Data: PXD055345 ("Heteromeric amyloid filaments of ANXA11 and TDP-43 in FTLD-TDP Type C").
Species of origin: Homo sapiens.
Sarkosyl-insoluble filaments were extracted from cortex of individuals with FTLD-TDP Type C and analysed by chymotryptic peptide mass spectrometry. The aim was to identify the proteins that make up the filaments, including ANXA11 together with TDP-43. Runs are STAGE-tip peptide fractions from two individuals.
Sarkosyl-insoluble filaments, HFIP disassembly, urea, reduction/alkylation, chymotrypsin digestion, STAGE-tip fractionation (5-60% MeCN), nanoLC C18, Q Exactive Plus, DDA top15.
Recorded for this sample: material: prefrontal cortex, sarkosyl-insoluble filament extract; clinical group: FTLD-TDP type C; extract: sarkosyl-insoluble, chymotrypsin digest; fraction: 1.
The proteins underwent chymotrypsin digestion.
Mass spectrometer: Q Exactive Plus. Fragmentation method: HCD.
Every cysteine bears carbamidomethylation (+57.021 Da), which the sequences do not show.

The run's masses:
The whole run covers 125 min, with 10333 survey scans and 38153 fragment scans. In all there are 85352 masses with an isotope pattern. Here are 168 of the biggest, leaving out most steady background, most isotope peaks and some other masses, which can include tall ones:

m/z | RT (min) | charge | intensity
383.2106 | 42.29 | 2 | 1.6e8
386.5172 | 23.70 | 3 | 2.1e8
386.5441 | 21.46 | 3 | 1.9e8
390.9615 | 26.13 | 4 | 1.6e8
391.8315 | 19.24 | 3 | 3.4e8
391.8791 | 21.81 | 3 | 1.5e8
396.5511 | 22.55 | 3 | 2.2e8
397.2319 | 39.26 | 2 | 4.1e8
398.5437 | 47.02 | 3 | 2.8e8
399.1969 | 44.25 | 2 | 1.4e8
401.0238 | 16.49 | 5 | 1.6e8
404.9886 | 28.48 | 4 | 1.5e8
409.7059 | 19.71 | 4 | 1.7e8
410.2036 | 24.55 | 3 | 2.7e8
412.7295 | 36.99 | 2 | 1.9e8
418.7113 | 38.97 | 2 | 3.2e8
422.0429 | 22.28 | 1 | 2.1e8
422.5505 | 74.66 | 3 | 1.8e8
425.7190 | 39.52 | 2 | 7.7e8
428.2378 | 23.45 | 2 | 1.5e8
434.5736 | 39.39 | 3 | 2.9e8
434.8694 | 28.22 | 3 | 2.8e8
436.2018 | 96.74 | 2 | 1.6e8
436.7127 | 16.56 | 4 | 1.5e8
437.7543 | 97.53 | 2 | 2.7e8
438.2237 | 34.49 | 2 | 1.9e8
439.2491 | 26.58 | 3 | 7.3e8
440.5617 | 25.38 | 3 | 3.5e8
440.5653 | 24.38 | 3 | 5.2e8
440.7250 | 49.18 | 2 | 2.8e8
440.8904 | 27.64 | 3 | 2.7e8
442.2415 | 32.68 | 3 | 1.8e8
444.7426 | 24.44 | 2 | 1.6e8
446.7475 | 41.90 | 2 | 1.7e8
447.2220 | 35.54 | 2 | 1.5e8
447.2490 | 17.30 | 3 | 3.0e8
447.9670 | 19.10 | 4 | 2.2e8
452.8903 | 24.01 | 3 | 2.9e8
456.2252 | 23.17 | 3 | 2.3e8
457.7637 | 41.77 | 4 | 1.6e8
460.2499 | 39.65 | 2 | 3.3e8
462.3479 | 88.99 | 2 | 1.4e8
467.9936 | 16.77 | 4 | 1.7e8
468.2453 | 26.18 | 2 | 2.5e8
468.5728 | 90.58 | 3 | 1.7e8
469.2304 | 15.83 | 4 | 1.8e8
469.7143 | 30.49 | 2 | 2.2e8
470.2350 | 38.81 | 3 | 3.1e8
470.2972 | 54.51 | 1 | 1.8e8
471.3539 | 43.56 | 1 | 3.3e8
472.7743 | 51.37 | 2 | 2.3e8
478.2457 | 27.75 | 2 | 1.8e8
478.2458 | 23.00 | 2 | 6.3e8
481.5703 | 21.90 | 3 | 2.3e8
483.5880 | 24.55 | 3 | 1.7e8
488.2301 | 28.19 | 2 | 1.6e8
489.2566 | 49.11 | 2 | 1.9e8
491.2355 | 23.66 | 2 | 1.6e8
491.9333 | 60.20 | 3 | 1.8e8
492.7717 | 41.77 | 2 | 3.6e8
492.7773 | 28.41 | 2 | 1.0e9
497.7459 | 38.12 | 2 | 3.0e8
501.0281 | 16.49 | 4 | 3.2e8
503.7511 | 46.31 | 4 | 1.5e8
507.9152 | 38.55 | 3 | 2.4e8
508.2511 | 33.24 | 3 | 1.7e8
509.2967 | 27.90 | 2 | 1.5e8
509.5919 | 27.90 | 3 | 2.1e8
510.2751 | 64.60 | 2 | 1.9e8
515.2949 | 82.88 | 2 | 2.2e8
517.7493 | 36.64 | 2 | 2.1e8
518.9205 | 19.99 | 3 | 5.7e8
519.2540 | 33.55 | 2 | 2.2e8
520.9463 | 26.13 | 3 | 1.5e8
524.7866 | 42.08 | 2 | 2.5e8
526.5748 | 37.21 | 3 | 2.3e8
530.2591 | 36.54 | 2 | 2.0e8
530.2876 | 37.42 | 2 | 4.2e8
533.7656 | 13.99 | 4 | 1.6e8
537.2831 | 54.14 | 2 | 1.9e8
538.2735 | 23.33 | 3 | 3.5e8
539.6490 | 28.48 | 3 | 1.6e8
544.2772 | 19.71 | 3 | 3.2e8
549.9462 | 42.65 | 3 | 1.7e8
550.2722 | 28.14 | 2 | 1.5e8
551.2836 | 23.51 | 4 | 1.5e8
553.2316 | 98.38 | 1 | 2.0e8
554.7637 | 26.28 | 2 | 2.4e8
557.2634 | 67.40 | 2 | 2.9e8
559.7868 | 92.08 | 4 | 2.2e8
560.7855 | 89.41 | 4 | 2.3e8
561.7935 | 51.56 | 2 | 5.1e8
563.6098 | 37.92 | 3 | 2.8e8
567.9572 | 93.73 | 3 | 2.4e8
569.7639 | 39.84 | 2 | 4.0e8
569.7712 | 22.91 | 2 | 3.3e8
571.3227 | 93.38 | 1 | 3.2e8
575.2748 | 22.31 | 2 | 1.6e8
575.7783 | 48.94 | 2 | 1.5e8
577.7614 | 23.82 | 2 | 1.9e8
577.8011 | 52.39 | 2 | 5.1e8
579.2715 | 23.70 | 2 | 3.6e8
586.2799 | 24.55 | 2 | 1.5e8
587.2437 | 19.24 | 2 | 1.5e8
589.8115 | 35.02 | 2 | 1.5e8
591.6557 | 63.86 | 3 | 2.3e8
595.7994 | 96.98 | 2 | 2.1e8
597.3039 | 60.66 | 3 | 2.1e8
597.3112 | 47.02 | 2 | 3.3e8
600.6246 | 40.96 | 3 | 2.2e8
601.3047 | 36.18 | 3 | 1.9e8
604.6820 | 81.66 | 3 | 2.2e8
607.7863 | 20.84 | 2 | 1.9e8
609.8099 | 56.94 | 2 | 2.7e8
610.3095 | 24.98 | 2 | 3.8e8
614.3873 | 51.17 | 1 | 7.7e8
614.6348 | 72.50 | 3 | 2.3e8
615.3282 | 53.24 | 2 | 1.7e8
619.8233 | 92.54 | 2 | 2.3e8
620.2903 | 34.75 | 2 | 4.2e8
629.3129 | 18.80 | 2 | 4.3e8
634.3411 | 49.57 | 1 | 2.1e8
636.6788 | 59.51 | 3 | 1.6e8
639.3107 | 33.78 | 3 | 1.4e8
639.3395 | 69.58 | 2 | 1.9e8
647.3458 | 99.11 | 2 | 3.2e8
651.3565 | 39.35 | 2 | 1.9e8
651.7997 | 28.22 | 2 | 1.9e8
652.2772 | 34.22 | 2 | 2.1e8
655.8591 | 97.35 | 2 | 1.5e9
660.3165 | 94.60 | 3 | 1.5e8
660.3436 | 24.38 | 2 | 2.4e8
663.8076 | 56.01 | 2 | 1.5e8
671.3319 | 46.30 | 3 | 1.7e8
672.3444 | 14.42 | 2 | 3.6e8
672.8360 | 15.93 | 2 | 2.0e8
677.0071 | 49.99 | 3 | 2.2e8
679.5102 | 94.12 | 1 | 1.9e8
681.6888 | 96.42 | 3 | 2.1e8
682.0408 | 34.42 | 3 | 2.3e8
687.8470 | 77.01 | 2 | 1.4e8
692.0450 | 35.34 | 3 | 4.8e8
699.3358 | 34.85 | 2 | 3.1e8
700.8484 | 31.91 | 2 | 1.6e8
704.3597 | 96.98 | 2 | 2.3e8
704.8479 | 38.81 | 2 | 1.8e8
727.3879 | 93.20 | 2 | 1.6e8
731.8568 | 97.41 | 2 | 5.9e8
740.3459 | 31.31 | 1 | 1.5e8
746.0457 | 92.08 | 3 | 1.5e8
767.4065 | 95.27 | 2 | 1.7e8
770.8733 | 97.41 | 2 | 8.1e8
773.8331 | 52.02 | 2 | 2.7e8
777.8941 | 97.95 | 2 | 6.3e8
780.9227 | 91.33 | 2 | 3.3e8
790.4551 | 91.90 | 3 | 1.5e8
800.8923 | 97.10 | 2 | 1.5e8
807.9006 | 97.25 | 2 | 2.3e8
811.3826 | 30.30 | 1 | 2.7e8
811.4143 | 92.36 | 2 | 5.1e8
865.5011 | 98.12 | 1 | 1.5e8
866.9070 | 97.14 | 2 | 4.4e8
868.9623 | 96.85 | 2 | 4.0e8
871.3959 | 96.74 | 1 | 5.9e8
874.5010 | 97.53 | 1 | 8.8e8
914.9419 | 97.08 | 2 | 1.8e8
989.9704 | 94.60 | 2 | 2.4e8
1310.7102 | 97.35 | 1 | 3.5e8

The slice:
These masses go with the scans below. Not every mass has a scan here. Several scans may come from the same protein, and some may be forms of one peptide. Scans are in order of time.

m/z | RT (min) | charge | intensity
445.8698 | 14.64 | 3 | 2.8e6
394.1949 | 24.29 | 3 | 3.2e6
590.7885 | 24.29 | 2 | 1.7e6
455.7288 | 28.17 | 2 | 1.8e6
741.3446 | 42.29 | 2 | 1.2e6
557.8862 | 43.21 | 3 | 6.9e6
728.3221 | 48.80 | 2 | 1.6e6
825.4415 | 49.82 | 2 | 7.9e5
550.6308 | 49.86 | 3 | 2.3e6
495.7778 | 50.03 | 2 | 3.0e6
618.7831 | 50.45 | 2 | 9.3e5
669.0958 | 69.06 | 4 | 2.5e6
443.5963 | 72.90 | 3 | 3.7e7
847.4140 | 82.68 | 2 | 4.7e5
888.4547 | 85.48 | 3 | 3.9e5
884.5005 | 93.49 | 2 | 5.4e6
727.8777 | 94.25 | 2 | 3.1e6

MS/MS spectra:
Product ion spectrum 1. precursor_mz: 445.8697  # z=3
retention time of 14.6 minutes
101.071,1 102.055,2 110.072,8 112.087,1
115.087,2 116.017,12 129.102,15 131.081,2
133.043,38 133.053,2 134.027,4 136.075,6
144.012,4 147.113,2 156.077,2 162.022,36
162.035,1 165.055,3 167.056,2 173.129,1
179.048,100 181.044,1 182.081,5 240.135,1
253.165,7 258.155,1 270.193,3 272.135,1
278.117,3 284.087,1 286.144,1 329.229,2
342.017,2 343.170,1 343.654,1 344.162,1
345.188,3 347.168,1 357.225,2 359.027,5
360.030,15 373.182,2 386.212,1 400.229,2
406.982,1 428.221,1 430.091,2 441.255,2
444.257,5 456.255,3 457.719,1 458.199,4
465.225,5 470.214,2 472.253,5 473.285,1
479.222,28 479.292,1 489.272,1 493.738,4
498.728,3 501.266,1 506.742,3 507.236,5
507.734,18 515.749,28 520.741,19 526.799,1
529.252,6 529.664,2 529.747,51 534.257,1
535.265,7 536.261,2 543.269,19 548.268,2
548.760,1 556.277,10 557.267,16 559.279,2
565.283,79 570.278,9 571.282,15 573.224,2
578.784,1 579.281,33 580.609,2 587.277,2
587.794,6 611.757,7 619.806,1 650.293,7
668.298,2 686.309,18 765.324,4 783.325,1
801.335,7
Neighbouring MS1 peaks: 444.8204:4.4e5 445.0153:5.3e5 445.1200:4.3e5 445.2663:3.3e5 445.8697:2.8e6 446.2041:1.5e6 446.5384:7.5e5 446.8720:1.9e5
Annotation: [(179.048, "y1"), (278.117, "y2"), (535.265, "y4"), (650.293, "y5"), (765.324, "y6"), (611.757, "y10^2"), (270.193, "b2"), (456.255, "b4"), (571.282, "b5"), (286.144, "b5^2"), (686.309, "b6"), (801.335, "b7"), (479.222, "b8^2"), (529.747, "b9^2"), (579.281, "b10^2"), (253.165, "b2-NH3"), (668.298, "b6-H2O"), (783.325, "b7-H2O"), (470.214, "b8-H2O^2"), (520.741, "b9-H2O^2"), (570.278, "b10-H2O^2"), (258.155, "int. RT"), (272.135, "int. DR"), (343.170, "int. REG"), (357.225, "int. RTV"), (373.182, "int. DRT"), (458.199, "int. REGD"), (472.253, "int. DRTV"), (102.055, "immonium E"), (112.087, "immonium R-NH3"), (133.043, "immonium C(cam)")]
Match: IREGDDDRTVC - 90%

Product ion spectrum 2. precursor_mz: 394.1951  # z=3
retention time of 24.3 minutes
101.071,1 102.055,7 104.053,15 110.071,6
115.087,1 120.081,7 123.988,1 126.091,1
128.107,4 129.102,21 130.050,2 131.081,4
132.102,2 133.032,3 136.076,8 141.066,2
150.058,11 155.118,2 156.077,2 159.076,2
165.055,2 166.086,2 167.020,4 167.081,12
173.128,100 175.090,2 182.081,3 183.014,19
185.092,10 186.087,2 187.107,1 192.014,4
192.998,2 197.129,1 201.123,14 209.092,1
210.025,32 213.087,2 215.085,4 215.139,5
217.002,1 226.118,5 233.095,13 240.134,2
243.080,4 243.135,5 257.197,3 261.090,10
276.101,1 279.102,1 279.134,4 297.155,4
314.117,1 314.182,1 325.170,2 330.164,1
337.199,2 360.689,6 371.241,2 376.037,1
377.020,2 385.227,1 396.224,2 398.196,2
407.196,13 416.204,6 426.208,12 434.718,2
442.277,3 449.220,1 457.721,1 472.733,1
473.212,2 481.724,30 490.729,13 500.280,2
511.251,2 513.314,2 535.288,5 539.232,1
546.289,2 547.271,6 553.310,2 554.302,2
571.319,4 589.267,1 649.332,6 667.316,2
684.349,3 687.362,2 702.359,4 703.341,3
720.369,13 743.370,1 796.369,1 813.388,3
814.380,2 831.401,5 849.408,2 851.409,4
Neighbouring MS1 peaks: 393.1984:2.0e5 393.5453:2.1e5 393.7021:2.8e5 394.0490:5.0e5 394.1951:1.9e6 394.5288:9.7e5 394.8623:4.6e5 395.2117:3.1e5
Annotation: [(150.058, "y1"), (279.102, "y2"), (407.196, "y3"), (535.288, "y4"), (649.332, "y5"), (325.170, "y5^2"), (720.369, "y6"), (360.689, "y6^2"), (851.409, "y7"), (426.208, "y7^2"), (490.729, "y8^2"), (547.271, "y9^2"), (201.123, "b2"), (330.164, "b3"), (261.090, "y2-H2O"), (702.359, "y6-H2O"), (703.341, "y6-NH3"), (481.724, "y8-H2O^2"), (173.128, "a2"), (186.087, "int. AN"), (215.139, "int. LE-CO"), (243.135, "int. LE"), (257.197, "int. KK"), (314.182, "int. ANK"), (371.241, "int. NKK"), (442.277, "int. ANKK"), (500.280, "int. NKKE"), (102.055, "immonium E"), (104.053, "immonium M")]
Match: SLEMANKKEM - 99%

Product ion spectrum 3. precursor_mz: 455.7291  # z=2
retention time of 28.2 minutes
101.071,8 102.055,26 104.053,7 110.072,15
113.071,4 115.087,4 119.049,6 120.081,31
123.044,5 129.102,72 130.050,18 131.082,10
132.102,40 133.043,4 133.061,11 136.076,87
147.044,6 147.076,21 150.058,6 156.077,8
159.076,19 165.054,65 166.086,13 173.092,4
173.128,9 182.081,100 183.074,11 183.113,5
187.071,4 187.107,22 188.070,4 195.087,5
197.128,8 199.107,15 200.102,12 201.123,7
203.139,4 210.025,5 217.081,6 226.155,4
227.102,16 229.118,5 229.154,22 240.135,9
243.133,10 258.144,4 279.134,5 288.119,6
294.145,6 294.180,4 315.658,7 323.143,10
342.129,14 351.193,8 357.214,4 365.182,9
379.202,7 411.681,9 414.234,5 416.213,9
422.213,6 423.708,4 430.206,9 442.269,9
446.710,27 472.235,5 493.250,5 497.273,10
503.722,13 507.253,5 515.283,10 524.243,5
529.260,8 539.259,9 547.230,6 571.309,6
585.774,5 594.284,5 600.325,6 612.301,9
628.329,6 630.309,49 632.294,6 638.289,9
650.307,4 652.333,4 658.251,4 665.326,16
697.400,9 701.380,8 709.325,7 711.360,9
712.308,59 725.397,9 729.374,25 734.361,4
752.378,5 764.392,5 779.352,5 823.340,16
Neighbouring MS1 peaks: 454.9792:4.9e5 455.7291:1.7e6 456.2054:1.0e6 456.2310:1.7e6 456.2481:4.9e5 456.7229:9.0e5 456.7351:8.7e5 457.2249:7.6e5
Annotation: [(182.081, "y1"), (752.378, "y6"), (159.076, "b2"), (288.119, "b3"), (416.213, "b4"), (515.283, "b5"), (258.144, "b5^2"), (630.309, "b6"), (315.658, "b6^2"), (729.374, "b7"), (497.273, "b5-H2O"), (612.301, "b6-H2O"), (711.360, "b7-H2O"), (131.082, "a2"), (701.380, "a7"), (357.214, "int. EKV"), (414.234, "int. GEKV"), (102.055, "immonium E"), (136.076, "immonium Y")]
Match: TGEKVDVY - 99%

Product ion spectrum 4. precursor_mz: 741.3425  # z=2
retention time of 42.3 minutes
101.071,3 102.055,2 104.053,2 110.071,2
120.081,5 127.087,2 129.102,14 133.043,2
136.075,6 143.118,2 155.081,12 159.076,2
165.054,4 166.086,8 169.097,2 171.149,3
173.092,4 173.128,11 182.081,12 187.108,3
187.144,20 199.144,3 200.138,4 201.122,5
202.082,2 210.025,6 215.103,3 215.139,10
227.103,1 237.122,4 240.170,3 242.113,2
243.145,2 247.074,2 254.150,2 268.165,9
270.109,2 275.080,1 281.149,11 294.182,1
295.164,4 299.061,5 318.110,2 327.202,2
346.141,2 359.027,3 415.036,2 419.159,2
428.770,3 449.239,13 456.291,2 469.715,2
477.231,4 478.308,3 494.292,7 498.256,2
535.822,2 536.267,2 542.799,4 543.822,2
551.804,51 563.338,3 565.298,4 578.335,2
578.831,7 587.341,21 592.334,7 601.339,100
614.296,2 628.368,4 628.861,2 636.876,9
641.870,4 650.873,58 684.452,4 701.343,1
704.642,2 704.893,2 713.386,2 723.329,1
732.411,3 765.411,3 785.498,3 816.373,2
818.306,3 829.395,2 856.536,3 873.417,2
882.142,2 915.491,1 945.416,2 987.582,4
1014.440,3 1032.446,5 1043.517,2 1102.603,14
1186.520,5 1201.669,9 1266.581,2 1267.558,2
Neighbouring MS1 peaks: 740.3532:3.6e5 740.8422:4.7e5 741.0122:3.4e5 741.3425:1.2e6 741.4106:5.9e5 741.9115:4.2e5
Annotation: [(182.081, "y1"), (295.164, "y2"), (449.239, "y4"), (536.267, "y5"), (215.139, "b2"), (701.343, "b6"), (816.373, "b7"), (945.416, "b8"), (1032.446, "b9"), (1186.520, "b11"), (1014.440, "b9-H2O"), (187.144, "a2"), (102.055, "immonium E"), (136.075, "immonium Y")]
Match: TINKEDDESPGLY isolated at M+1 - 90%

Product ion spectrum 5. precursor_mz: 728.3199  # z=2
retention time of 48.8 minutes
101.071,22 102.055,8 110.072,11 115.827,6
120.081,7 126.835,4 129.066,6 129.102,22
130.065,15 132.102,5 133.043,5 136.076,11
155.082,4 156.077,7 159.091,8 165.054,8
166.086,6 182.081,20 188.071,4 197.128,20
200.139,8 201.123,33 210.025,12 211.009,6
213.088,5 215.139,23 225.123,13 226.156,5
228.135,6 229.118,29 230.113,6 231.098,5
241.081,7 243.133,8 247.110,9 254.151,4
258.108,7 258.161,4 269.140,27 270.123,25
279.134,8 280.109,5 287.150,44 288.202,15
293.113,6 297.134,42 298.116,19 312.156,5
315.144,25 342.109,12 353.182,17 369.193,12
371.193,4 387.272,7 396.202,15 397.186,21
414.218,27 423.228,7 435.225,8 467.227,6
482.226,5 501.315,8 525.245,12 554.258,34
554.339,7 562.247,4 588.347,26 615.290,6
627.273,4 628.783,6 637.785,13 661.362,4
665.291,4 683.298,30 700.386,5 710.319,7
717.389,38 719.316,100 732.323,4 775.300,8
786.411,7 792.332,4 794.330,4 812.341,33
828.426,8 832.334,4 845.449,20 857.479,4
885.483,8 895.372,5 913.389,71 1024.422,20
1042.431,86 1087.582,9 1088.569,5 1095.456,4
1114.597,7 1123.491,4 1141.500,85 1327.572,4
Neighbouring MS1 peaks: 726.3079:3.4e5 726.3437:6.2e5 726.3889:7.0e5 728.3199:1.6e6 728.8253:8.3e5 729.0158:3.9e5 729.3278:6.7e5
Annotation: [(182.081, "y1"), (467.227, "y3"), (554.258, "y4"), (683.298, "y5"), (812.341, "y6"), (913.389, "y7"), (1042.431, "y8"), (1141.500, "y9"), (1327.572, "y10"), (315.144, "b2"), (414.218, "b3"), (637.785, "b10^2"), (293.113, "y2-H2O"), (665.291, "y5-H2O"), (794.330, "y6-H2O"), (895.372, "y7-H2O"), (1024.422, "y8-H2O"), (1123.491, "y9-H2O"), (562.247, "y9-H2O^2"), (297.134, "b2-H2O"), (298.116, "b2-NH3"), (396.202, "b3-H2O"), (397.186, "b3-NH3"), (525.245, "b4-H2O"), (627.273, "b5-NH3"), (628.783, "b10-H2O^2"), (101.071, "a1"), (287.150, "a2"), (719.316, "prec-H2O^2"), (201.123, "int. VE-CO"), (213.088, "int. ET-H2O"), (229.118, "int. VE"), (231.098, "int. ET"), (102.055, "immonium E"), (136.076, "immonium Y"), (159.091, "immonium W")]
Match: QWVETEESREY - 99%

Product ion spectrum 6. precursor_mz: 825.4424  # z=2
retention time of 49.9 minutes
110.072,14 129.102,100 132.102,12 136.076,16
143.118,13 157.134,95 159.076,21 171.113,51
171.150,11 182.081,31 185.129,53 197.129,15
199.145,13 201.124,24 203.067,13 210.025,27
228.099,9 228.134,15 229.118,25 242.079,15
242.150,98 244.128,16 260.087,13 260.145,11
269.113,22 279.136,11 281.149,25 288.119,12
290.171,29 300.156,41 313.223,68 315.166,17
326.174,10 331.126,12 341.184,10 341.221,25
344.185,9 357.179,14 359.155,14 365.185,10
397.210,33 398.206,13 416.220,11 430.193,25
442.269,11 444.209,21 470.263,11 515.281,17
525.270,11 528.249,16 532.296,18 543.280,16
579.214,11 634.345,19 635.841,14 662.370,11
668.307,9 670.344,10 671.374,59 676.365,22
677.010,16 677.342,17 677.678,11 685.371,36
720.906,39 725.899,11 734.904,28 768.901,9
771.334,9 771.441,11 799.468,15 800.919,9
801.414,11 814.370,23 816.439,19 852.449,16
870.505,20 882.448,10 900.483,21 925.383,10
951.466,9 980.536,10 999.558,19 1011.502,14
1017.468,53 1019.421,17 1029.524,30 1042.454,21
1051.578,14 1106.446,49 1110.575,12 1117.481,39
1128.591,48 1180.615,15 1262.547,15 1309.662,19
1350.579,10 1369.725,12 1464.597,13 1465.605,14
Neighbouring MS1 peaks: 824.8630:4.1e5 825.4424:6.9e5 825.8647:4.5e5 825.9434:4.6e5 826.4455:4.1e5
Annotation: [(182.081, "y1"), (281.149, "y2"), (852.449, "y8"), (980.536, "y9"), (1051.578, "y10"), (1180.615, "y11"), (1309.662, "y12"), (768.901, "y15^2"), (171.113, "b2"), (242.150, "b3"), (341.221, "b4"), (470.263, "b5"), (670.344, "b7"), (635.841, "b13^2"), (1369.725, "b14"), (685.371, "b14^2"), (734.904, "b15^2"), (676.365, "b14-H2O^2"), (725.899, "b15-H2O^2"), (143.118, "a2"), (313.223, "a4"), (442.269, "a5"), (816.439, "prec-H2O^2"), (228.134, "int. GAV"), (300.156, "int. AVE"), (315.166, "int. KEG"), (357.179, "int. GAVE"), (136.076, "immonium Y")]
Match: LGAVEEAKKEGGTVVY - 99%

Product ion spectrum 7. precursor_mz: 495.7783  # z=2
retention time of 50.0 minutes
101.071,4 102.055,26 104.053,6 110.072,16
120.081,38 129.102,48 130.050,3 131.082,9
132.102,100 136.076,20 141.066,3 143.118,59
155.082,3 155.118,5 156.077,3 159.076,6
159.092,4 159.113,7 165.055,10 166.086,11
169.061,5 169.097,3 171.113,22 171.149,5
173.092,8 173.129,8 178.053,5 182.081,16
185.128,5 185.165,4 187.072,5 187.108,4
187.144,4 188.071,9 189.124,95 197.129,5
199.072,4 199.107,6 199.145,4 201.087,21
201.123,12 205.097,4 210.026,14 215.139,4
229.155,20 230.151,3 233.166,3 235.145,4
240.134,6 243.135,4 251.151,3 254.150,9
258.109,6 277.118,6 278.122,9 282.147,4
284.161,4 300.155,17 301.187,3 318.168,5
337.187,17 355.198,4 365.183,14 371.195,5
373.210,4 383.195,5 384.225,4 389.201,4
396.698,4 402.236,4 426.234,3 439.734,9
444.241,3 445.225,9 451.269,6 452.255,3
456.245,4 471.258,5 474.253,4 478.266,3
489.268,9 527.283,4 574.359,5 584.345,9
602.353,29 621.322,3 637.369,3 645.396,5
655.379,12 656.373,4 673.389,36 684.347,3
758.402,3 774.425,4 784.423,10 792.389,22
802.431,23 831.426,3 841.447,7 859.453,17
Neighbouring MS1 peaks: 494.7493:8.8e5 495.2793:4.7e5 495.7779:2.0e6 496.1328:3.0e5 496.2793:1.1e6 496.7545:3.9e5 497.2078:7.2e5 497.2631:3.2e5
Annotation: [(132.102, "y1"), (189.124, "y2"), (318.168, "y3"), (389.201, "y4"), (230.151, "b2"), (301.187, "b3"), (402.236, "b4"), (489.268, "b5"), (602.353, "b6"), (673.389, "b7"), (802.431, "b8"), (859.453, "b9"), (171.113, "y2-H2O"), (300.155, "y3-H2O"), (371.195, "y4-H2O"), (284.161, "b3-NH3"), (384.225, "b4-H2O"), (471.258, "b5-H2O"), (584.345, "b6-H2O"), (655.379, "b7-H2O"), (784.423, "b8-H2O"), (841.447, "b9-H2O"), (574.359, "a6"), (645.396, "a7"), (258.109, "int. AEG"), (373.210, "int. ATSL"), (102.055, "immonium E")]
Match: KTATSLAEGL - 99%

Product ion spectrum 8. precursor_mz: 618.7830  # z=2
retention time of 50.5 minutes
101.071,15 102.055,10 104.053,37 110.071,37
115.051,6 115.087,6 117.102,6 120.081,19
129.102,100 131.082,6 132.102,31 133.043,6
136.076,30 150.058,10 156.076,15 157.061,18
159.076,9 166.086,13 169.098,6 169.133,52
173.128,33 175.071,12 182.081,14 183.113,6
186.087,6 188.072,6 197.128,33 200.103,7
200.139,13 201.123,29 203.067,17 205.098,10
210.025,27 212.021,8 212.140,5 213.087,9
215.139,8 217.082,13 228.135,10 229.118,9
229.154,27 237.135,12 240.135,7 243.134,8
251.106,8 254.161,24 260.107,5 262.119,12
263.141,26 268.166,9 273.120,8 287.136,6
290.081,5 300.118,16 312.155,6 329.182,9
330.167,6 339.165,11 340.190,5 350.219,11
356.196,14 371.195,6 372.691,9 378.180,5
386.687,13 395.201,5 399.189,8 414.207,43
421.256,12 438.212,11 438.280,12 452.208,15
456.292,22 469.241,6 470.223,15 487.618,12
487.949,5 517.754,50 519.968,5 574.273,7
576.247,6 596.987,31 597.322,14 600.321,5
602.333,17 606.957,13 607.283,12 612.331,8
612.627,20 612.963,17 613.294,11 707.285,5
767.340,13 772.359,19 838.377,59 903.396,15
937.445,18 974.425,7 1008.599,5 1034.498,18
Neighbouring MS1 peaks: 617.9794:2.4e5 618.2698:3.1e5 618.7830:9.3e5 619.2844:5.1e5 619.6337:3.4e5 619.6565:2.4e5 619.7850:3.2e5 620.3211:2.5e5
Annotation: [(132.102, "y1"), (263.141, "y2"), (767.340, "y6"), (838.377, "y7"), (937.445, "y8"), (1034.498, "y9"), (517.754, "y9^2"), (203.067, "b2"), (300.118, "b3"), (399.189, "b4"), (470.223, "b5"), (974.425, "b9"), (452.208, "b5-H2O"), (175.071, "a2"), (371.195, "a4"), (268.166, "int. PVA"), (312.155, "int. DPV"), (329.182, "int. AKE"), (612.331, "int. PVAKES"), (102.055, "immonium E"), (104.053, "immonium M"), (133.043, "immonium C(cam)")]
Match: SDPVAKESCML - 99%

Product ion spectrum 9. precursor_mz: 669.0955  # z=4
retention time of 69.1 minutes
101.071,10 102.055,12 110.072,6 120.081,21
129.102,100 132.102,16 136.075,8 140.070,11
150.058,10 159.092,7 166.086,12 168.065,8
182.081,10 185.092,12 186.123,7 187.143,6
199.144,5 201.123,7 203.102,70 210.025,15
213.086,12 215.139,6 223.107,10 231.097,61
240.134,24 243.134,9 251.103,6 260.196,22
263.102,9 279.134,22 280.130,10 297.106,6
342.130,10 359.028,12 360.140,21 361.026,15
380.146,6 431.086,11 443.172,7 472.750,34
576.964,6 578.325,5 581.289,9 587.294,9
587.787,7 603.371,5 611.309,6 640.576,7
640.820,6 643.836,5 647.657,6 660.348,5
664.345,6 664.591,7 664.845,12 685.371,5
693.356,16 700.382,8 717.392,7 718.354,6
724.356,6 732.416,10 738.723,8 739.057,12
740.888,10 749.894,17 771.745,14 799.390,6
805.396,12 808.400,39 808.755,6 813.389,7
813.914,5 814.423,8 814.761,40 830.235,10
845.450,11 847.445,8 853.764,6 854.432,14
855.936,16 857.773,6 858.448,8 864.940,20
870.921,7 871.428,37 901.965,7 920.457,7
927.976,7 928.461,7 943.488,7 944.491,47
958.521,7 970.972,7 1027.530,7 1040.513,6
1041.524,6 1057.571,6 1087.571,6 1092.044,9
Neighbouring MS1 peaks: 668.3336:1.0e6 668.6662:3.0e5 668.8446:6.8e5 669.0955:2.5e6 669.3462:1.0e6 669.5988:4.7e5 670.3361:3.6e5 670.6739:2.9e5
Annotation: [(132.102, "y1"), (260.196, "y2"), (603.371, "y5"), (732.416, "y6"), (847.445, "y7"), (944.491, "y8"), (472.750, "y8^2"), (1057.571, "y9"), (700.382, "y18^3"), (738.723, "y19^3"), (771.745, "y20^3"), (814.761, "y21^3"), (857.773, "y22^3"), (231.097, "b2"), (360.140, "b3"), (587.294, "b10^2"), (808.400, "b14^2"), (864.940, "b15^2"), (576.964, "b15^3"), (970.972, "b17^2"), (647.657, "b17^3"), (724.356, "b19^3"), (213.086, "b2-H2O"), (342.130, "b3-H2O"), (1041.524, "b9-NH3"), (799.390, "b14-H2O^2"), (855.936, "b15-H2O^2"), (203.102, "a2"), (664.345, "prec-H2O^4"), (664.591, "prec-NH3^4"), (186.123, "int. GK"), (187.143, "int. TL-CO"), (215.139, "int. TL"), (243.134, "int. LE"), (101.071, "immonium Q"), (102.055, "immonium E"), (664.845, "prec-NH3^4+i"), (739.057, "y19^3+i")]
Match: TEEVDSRKIDQEGKIPDETLEKL isolated at M+1 - 99%

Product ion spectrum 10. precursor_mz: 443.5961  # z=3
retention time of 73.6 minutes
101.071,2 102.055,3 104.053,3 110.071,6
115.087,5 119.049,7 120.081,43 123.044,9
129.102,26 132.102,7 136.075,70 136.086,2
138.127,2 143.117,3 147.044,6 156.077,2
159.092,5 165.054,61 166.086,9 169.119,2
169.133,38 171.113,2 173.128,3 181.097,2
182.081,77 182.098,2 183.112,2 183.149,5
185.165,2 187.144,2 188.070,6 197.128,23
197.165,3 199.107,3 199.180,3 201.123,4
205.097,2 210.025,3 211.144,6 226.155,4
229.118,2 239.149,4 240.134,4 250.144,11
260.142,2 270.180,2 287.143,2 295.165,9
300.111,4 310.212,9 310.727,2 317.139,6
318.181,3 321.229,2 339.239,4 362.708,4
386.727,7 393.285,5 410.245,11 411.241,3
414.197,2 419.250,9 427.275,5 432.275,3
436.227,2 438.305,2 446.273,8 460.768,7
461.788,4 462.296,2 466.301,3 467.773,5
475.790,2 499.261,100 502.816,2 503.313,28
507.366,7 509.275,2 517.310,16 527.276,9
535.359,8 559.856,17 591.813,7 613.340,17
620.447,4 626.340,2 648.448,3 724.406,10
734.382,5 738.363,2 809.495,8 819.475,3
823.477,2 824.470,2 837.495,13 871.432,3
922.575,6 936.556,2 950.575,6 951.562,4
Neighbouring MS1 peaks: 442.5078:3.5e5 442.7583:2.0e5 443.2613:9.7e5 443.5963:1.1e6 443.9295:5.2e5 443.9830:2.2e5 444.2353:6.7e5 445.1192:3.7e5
Annotation: none
Match: no confident match

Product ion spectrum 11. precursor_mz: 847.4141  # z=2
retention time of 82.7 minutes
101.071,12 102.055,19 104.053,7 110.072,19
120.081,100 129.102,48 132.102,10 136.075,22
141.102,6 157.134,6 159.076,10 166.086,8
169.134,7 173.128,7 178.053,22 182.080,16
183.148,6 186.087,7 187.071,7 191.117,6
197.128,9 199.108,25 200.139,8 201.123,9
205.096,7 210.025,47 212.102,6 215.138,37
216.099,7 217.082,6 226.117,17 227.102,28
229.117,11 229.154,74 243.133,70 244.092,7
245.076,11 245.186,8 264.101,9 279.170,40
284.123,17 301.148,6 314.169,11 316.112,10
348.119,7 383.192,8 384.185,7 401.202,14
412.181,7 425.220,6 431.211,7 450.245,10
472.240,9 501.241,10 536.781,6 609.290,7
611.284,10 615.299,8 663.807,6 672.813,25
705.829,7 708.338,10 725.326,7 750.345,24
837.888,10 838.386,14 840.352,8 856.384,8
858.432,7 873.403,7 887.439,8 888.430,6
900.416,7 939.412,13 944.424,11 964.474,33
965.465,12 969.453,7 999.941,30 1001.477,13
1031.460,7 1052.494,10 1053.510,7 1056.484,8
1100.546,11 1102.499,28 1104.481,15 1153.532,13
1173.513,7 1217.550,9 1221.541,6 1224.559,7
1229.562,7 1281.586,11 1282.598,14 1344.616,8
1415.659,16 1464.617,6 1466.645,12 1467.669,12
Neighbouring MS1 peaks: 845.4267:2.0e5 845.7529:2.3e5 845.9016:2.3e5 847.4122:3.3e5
Annotation: [(132.102, "y1"), (279.170, "y2"), (243.133, "b2"), (314.169, "b3"), (401.202, "b4"), (472.240, "b5"), (887.439, "b9"), (1001.477, "b10"), (501.241, "b10^2"), (1100.546, "b11"), (615.299, "b12^2"), (1344.616, "b13"), (672.813, "b13^2"), (1415.659, "b14"), (708.338, "b14^2"), (383.192, "b4-H2O"), (663.807, "b13-H2O^2"), (215.138, "a2"), (316.112, "int. EDA"), (102.055, "immonium E"), (120.081, "immonium F")]
Match: LEASAKTGENVEDAFL - 99%

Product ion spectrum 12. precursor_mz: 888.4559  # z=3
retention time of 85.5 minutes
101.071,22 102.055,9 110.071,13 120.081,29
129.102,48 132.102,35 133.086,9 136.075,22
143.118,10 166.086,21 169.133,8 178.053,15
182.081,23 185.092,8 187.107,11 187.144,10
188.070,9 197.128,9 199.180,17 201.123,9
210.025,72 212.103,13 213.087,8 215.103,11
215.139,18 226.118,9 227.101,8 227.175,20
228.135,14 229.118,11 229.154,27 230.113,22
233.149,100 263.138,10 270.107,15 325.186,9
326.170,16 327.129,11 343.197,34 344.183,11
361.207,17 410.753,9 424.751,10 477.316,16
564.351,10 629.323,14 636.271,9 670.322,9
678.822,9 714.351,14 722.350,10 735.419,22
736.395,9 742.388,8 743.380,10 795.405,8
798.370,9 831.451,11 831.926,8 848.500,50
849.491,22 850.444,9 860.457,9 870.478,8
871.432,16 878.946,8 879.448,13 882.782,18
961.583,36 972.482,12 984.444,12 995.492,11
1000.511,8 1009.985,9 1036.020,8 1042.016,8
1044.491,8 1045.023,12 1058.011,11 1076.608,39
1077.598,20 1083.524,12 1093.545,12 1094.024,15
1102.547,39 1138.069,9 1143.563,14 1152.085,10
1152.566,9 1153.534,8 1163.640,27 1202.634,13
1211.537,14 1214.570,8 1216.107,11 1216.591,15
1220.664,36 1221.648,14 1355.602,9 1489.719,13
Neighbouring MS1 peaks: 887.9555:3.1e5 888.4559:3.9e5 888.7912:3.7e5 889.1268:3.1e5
Annotation: [(132.102, "y1"), (233.149, "y2"), (361.207, "y3"), (722.350, "y14^2"), (1094.024, "y22^2"), (227.175, "b2"), (477.316, "b4"), (564.351, "b5"), (735.419, "b7"), (848.500, "b8"), (424.751, "b8^2"), (961.583, "b9"), (1076.608, "b10"), (1163.640, "b11"), (1220.664, "b12"), (1045.023, "b21^2"), (1102.547, "b22^2"), (1152.085, "b23^2"), (1216.107, "b24^2"), (215.139, "y2-H2O"), (343.197, "y3-H2O"), (344.183, "y3-NH3"), (629.323, "y6-NH3"), (1202.634, "b12-H2O"), (1000.511, "b20-H2O^2"), (1036.020, "b21-H2O^2"), (1093.545, "b22-H2O^2"), (1143.563, "b23-NH3^2"), (199.180, "a2"), (882.782, "prec-NH3^3"), (187.107, "int. DV-CO"), (201.123, "int. LD-CO"), (212.103, "int. GPG"), (215.103, "int. DV"), (228.135, "int. NI"), (229.118, "int. LD"), (230.113, "int. QT"), (270.107, "int. PGD"), (327.129, "int. GPGD"), (101.071, "immonium Q"), (110.071, "immonium H")]
Match: LILHSGNILDSGPGDANSKQADVQTL - 99%

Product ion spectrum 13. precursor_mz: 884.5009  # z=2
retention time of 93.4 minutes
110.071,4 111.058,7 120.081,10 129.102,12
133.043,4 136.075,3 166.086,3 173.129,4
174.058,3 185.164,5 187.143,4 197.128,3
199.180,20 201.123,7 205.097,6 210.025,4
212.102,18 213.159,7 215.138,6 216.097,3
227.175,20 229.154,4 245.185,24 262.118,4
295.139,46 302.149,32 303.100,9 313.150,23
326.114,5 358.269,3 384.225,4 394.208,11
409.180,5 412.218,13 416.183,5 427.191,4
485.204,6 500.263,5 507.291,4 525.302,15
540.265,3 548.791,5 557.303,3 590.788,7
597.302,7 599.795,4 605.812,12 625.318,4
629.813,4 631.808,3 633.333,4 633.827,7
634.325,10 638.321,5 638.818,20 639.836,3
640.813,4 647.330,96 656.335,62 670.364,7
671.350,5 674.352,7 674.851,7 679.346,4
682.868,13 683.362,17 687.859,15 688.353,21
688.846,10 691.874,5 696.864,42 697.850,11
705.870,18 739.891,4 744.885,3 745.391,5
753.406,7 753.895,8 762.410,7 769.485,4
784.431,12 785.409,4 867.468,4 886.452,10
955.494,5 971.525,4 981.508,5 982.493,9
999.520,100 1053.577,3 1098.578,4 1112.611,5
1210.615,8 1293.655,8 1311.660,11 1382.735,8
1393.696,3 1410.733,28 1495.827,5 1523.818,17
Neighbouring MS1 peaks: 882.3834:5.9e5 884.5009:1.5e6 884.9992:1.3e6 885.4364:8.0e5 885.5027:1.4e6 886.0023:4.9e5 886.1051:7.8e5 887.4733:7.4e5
Annotation: [(245.185, "y2"), (358.269, "y3"), (769.485, "y7"), (215.138, "b2"), (557.303, "b5"), (671.350, "b6"), (784.431, "b7"), (999.520, "b9"), (500.263, "b9^2"), (548.791, "b10^2"), (1210.615, "b11"), (605.812, "b11^2"), (1311.660, "b12"), (656.335, "b12^2"), (1410.733, "b13"), (705.870, "b13^2"), (1523.818, "b14"), (762.410, "b14^2"), (227.175, "y2-H2O"), (197.128, "b2-H2O"), (867.468, "b8-H2O"), (981.508, "b9-H2O"), (982.493, "b9-NH3"), (597.302, "b11-NH3^2"), (1293.655, "b12-H2O"), (647.330, "b12-H2O^2"), (1393.696, "b13-NH3"), (696.864, "b13-H2O^2"), (753.406, "b14-H2O^2"), (753.895, "b14-NH3^2"), (187.143, "a2"), (971.525, "a9"), (1382.735, "a13"), (1495.827, "a14"), (173.129, "int. TV-CO"), (185.164, "int. VI-CO"), (201.123, "int. TV"), (212.102, "int. NP"), (213.159, "int. VI"), (216.097, "int. TN"), (295.139, "int. TNP-H2O"), (313.150, "int. TNP"), (412.218, "int. PNTV"), (427.191, "int. TNPN"), (525.302, "int. PNTVI")]
Match: LTDARNLTNPNTVIIL - 99%

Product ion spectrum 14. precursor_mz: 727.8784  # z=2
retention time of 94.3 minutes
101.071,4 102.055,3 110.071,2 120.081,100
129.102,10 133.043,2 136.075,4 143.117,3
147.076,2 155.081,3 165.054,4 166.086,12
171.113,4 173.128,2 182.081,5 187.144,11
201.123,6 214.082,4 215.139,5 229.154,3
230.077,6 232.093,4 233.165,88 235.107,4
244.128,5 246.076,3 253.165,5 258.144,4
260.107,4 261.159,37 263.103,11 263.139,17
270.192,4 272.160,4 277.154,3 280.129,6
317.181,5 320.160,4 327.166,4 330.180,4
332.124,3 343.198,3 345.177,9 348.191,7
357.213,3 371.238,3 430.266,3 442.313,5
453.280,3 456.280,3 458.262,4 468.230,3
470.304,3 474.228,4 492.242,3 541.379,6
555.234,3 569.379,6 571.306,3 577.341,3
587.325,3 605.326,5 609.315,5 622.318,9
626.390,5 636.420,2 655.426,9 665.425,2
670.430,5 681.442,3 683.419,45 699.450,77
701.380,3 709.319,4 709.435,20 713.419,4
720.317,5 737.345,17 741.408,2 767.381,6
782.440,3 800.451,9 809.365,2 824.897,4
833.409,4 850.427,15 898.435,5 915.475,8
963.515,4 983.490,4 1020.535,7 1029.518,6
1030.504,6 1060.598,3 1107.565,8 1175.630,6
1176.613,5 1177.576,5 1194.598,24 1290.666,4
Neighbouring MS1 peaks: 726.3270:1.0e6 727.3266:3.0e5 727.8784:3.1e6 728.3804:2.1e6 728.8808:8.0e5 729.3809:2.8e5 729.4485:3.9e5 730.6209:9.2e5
Annotation: [(166.086, "y1"), (280.129, "y2"), (622.318, "y5"), (737.345, "y6"), (850.427, "y7"), (963.515, "y8"), (1020.535, "y9"), (1107.565, "y10"), (1194.598, "y11"), (261.159, "b2"), (348.191, "b3"), (492.242, "b5"), (605.326, "b6"), (1060.598, "b10"), (1175.630, "b11"), (263.103, "y2-NH3"), (720.317, "y6-NH3"), (833.409, "y7-NH3"), (1177.576, "y11-NH3"), (1290.666, "y12-NH3"), (330.180, "b3-H2O"), (233.165, "a2"), (143.117, "int. GL-CO"), (171.113, "int. GL"), (173.128, "int. LS-CO"), (201.123, "int. LS"), (214.082, "int. SSG-H2O"), (230.077, "int. DN"), (232.093, "int. SSG"), (244.128, "int. DK"), (258.144, "int. SGL"), (343.198, "int. DKV"), (345.177, "int. LSSG"), (357.213, "int. IDK"), (456.280, "int. IDKV"), (120.081, "immonium F")]
Match: FLSSGLIDKVDNF - 99%

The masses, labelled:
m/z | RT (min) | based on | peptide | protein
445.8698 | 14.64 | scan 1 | IREGDDDRTVC | -
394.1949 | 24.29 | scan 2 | SLEMANKKEM | MRPS15
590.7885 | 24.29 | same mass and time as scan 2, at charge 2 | SLEMANKKEM | MRPS15
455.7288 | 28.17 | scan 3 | TGEKVDVY | PITPNM1
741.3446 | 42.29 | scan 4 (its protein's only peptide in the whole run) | TINKEDDESPGLY isolated at M+1 | BCR (rests on one peptide)
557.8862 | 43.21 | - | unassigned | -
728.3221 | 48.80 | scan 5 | QWVETEESREY | TMEM43
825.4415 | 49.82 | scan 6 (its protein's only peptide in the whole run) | LGAVEEAKKEGGTVVY | ALDH7A1 (rests on one peptide)
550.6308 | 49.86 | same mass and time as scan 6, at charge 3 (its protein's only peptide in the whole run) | LGAVEEAKKEGGTVVY | ALDH7A1 (rests on one peptide)
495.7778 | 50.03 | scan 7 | KTATSLAEGL | TMEM43
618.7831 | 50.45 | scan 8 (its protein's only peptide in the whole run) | SDPVAKESCML | BCR (rests on one peptide)
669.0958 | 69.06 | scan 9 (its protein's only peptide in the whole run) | TEEVDSRKIDQEGKIPDETLEKL isolated at M+1 | ACAD9 (rests on one peptide)
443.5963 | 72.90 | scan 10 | unassigned | -
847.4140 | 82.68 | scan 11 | LEASAKTGENVEDAFL | RAB14
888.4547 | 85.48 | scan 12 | LILHSGNILDSGPGDANSKQADVQTL | PITPNM1
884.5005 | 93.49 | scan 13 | LTDARNLTNPNTVIIL | RAB14
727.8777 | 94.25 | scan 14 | FLSSGLIDKVDNF | TMEM43

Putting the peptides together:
- Scans 3 and 12: 2 peptides of Membrane-associated phosphatidylinositol transfer protein 1 (PITPNM1, O00562). These scans cover residues 431-456 and 950-957 of its 1244 residues.
- Scans 4 and 8: 2 peptides of Breakpoint cluster region protein (BCR, P11274). These scans cover residues 898-910 and 1155-1165 of its 1271 residues.
- Scans 5, 7 and 14: 3 peptides of Transmembrane protein 43 (TMEM43, Q9BTV4). These scans cover residues 59-68, 123-133 and 191-203 of its 400 residues.
- Scans 11 and 13: 2 peptides of Ras-related protein Rab-14 (RAB14, P61106). These scans cover residues 106-121 and 151-166 of its 215 residues.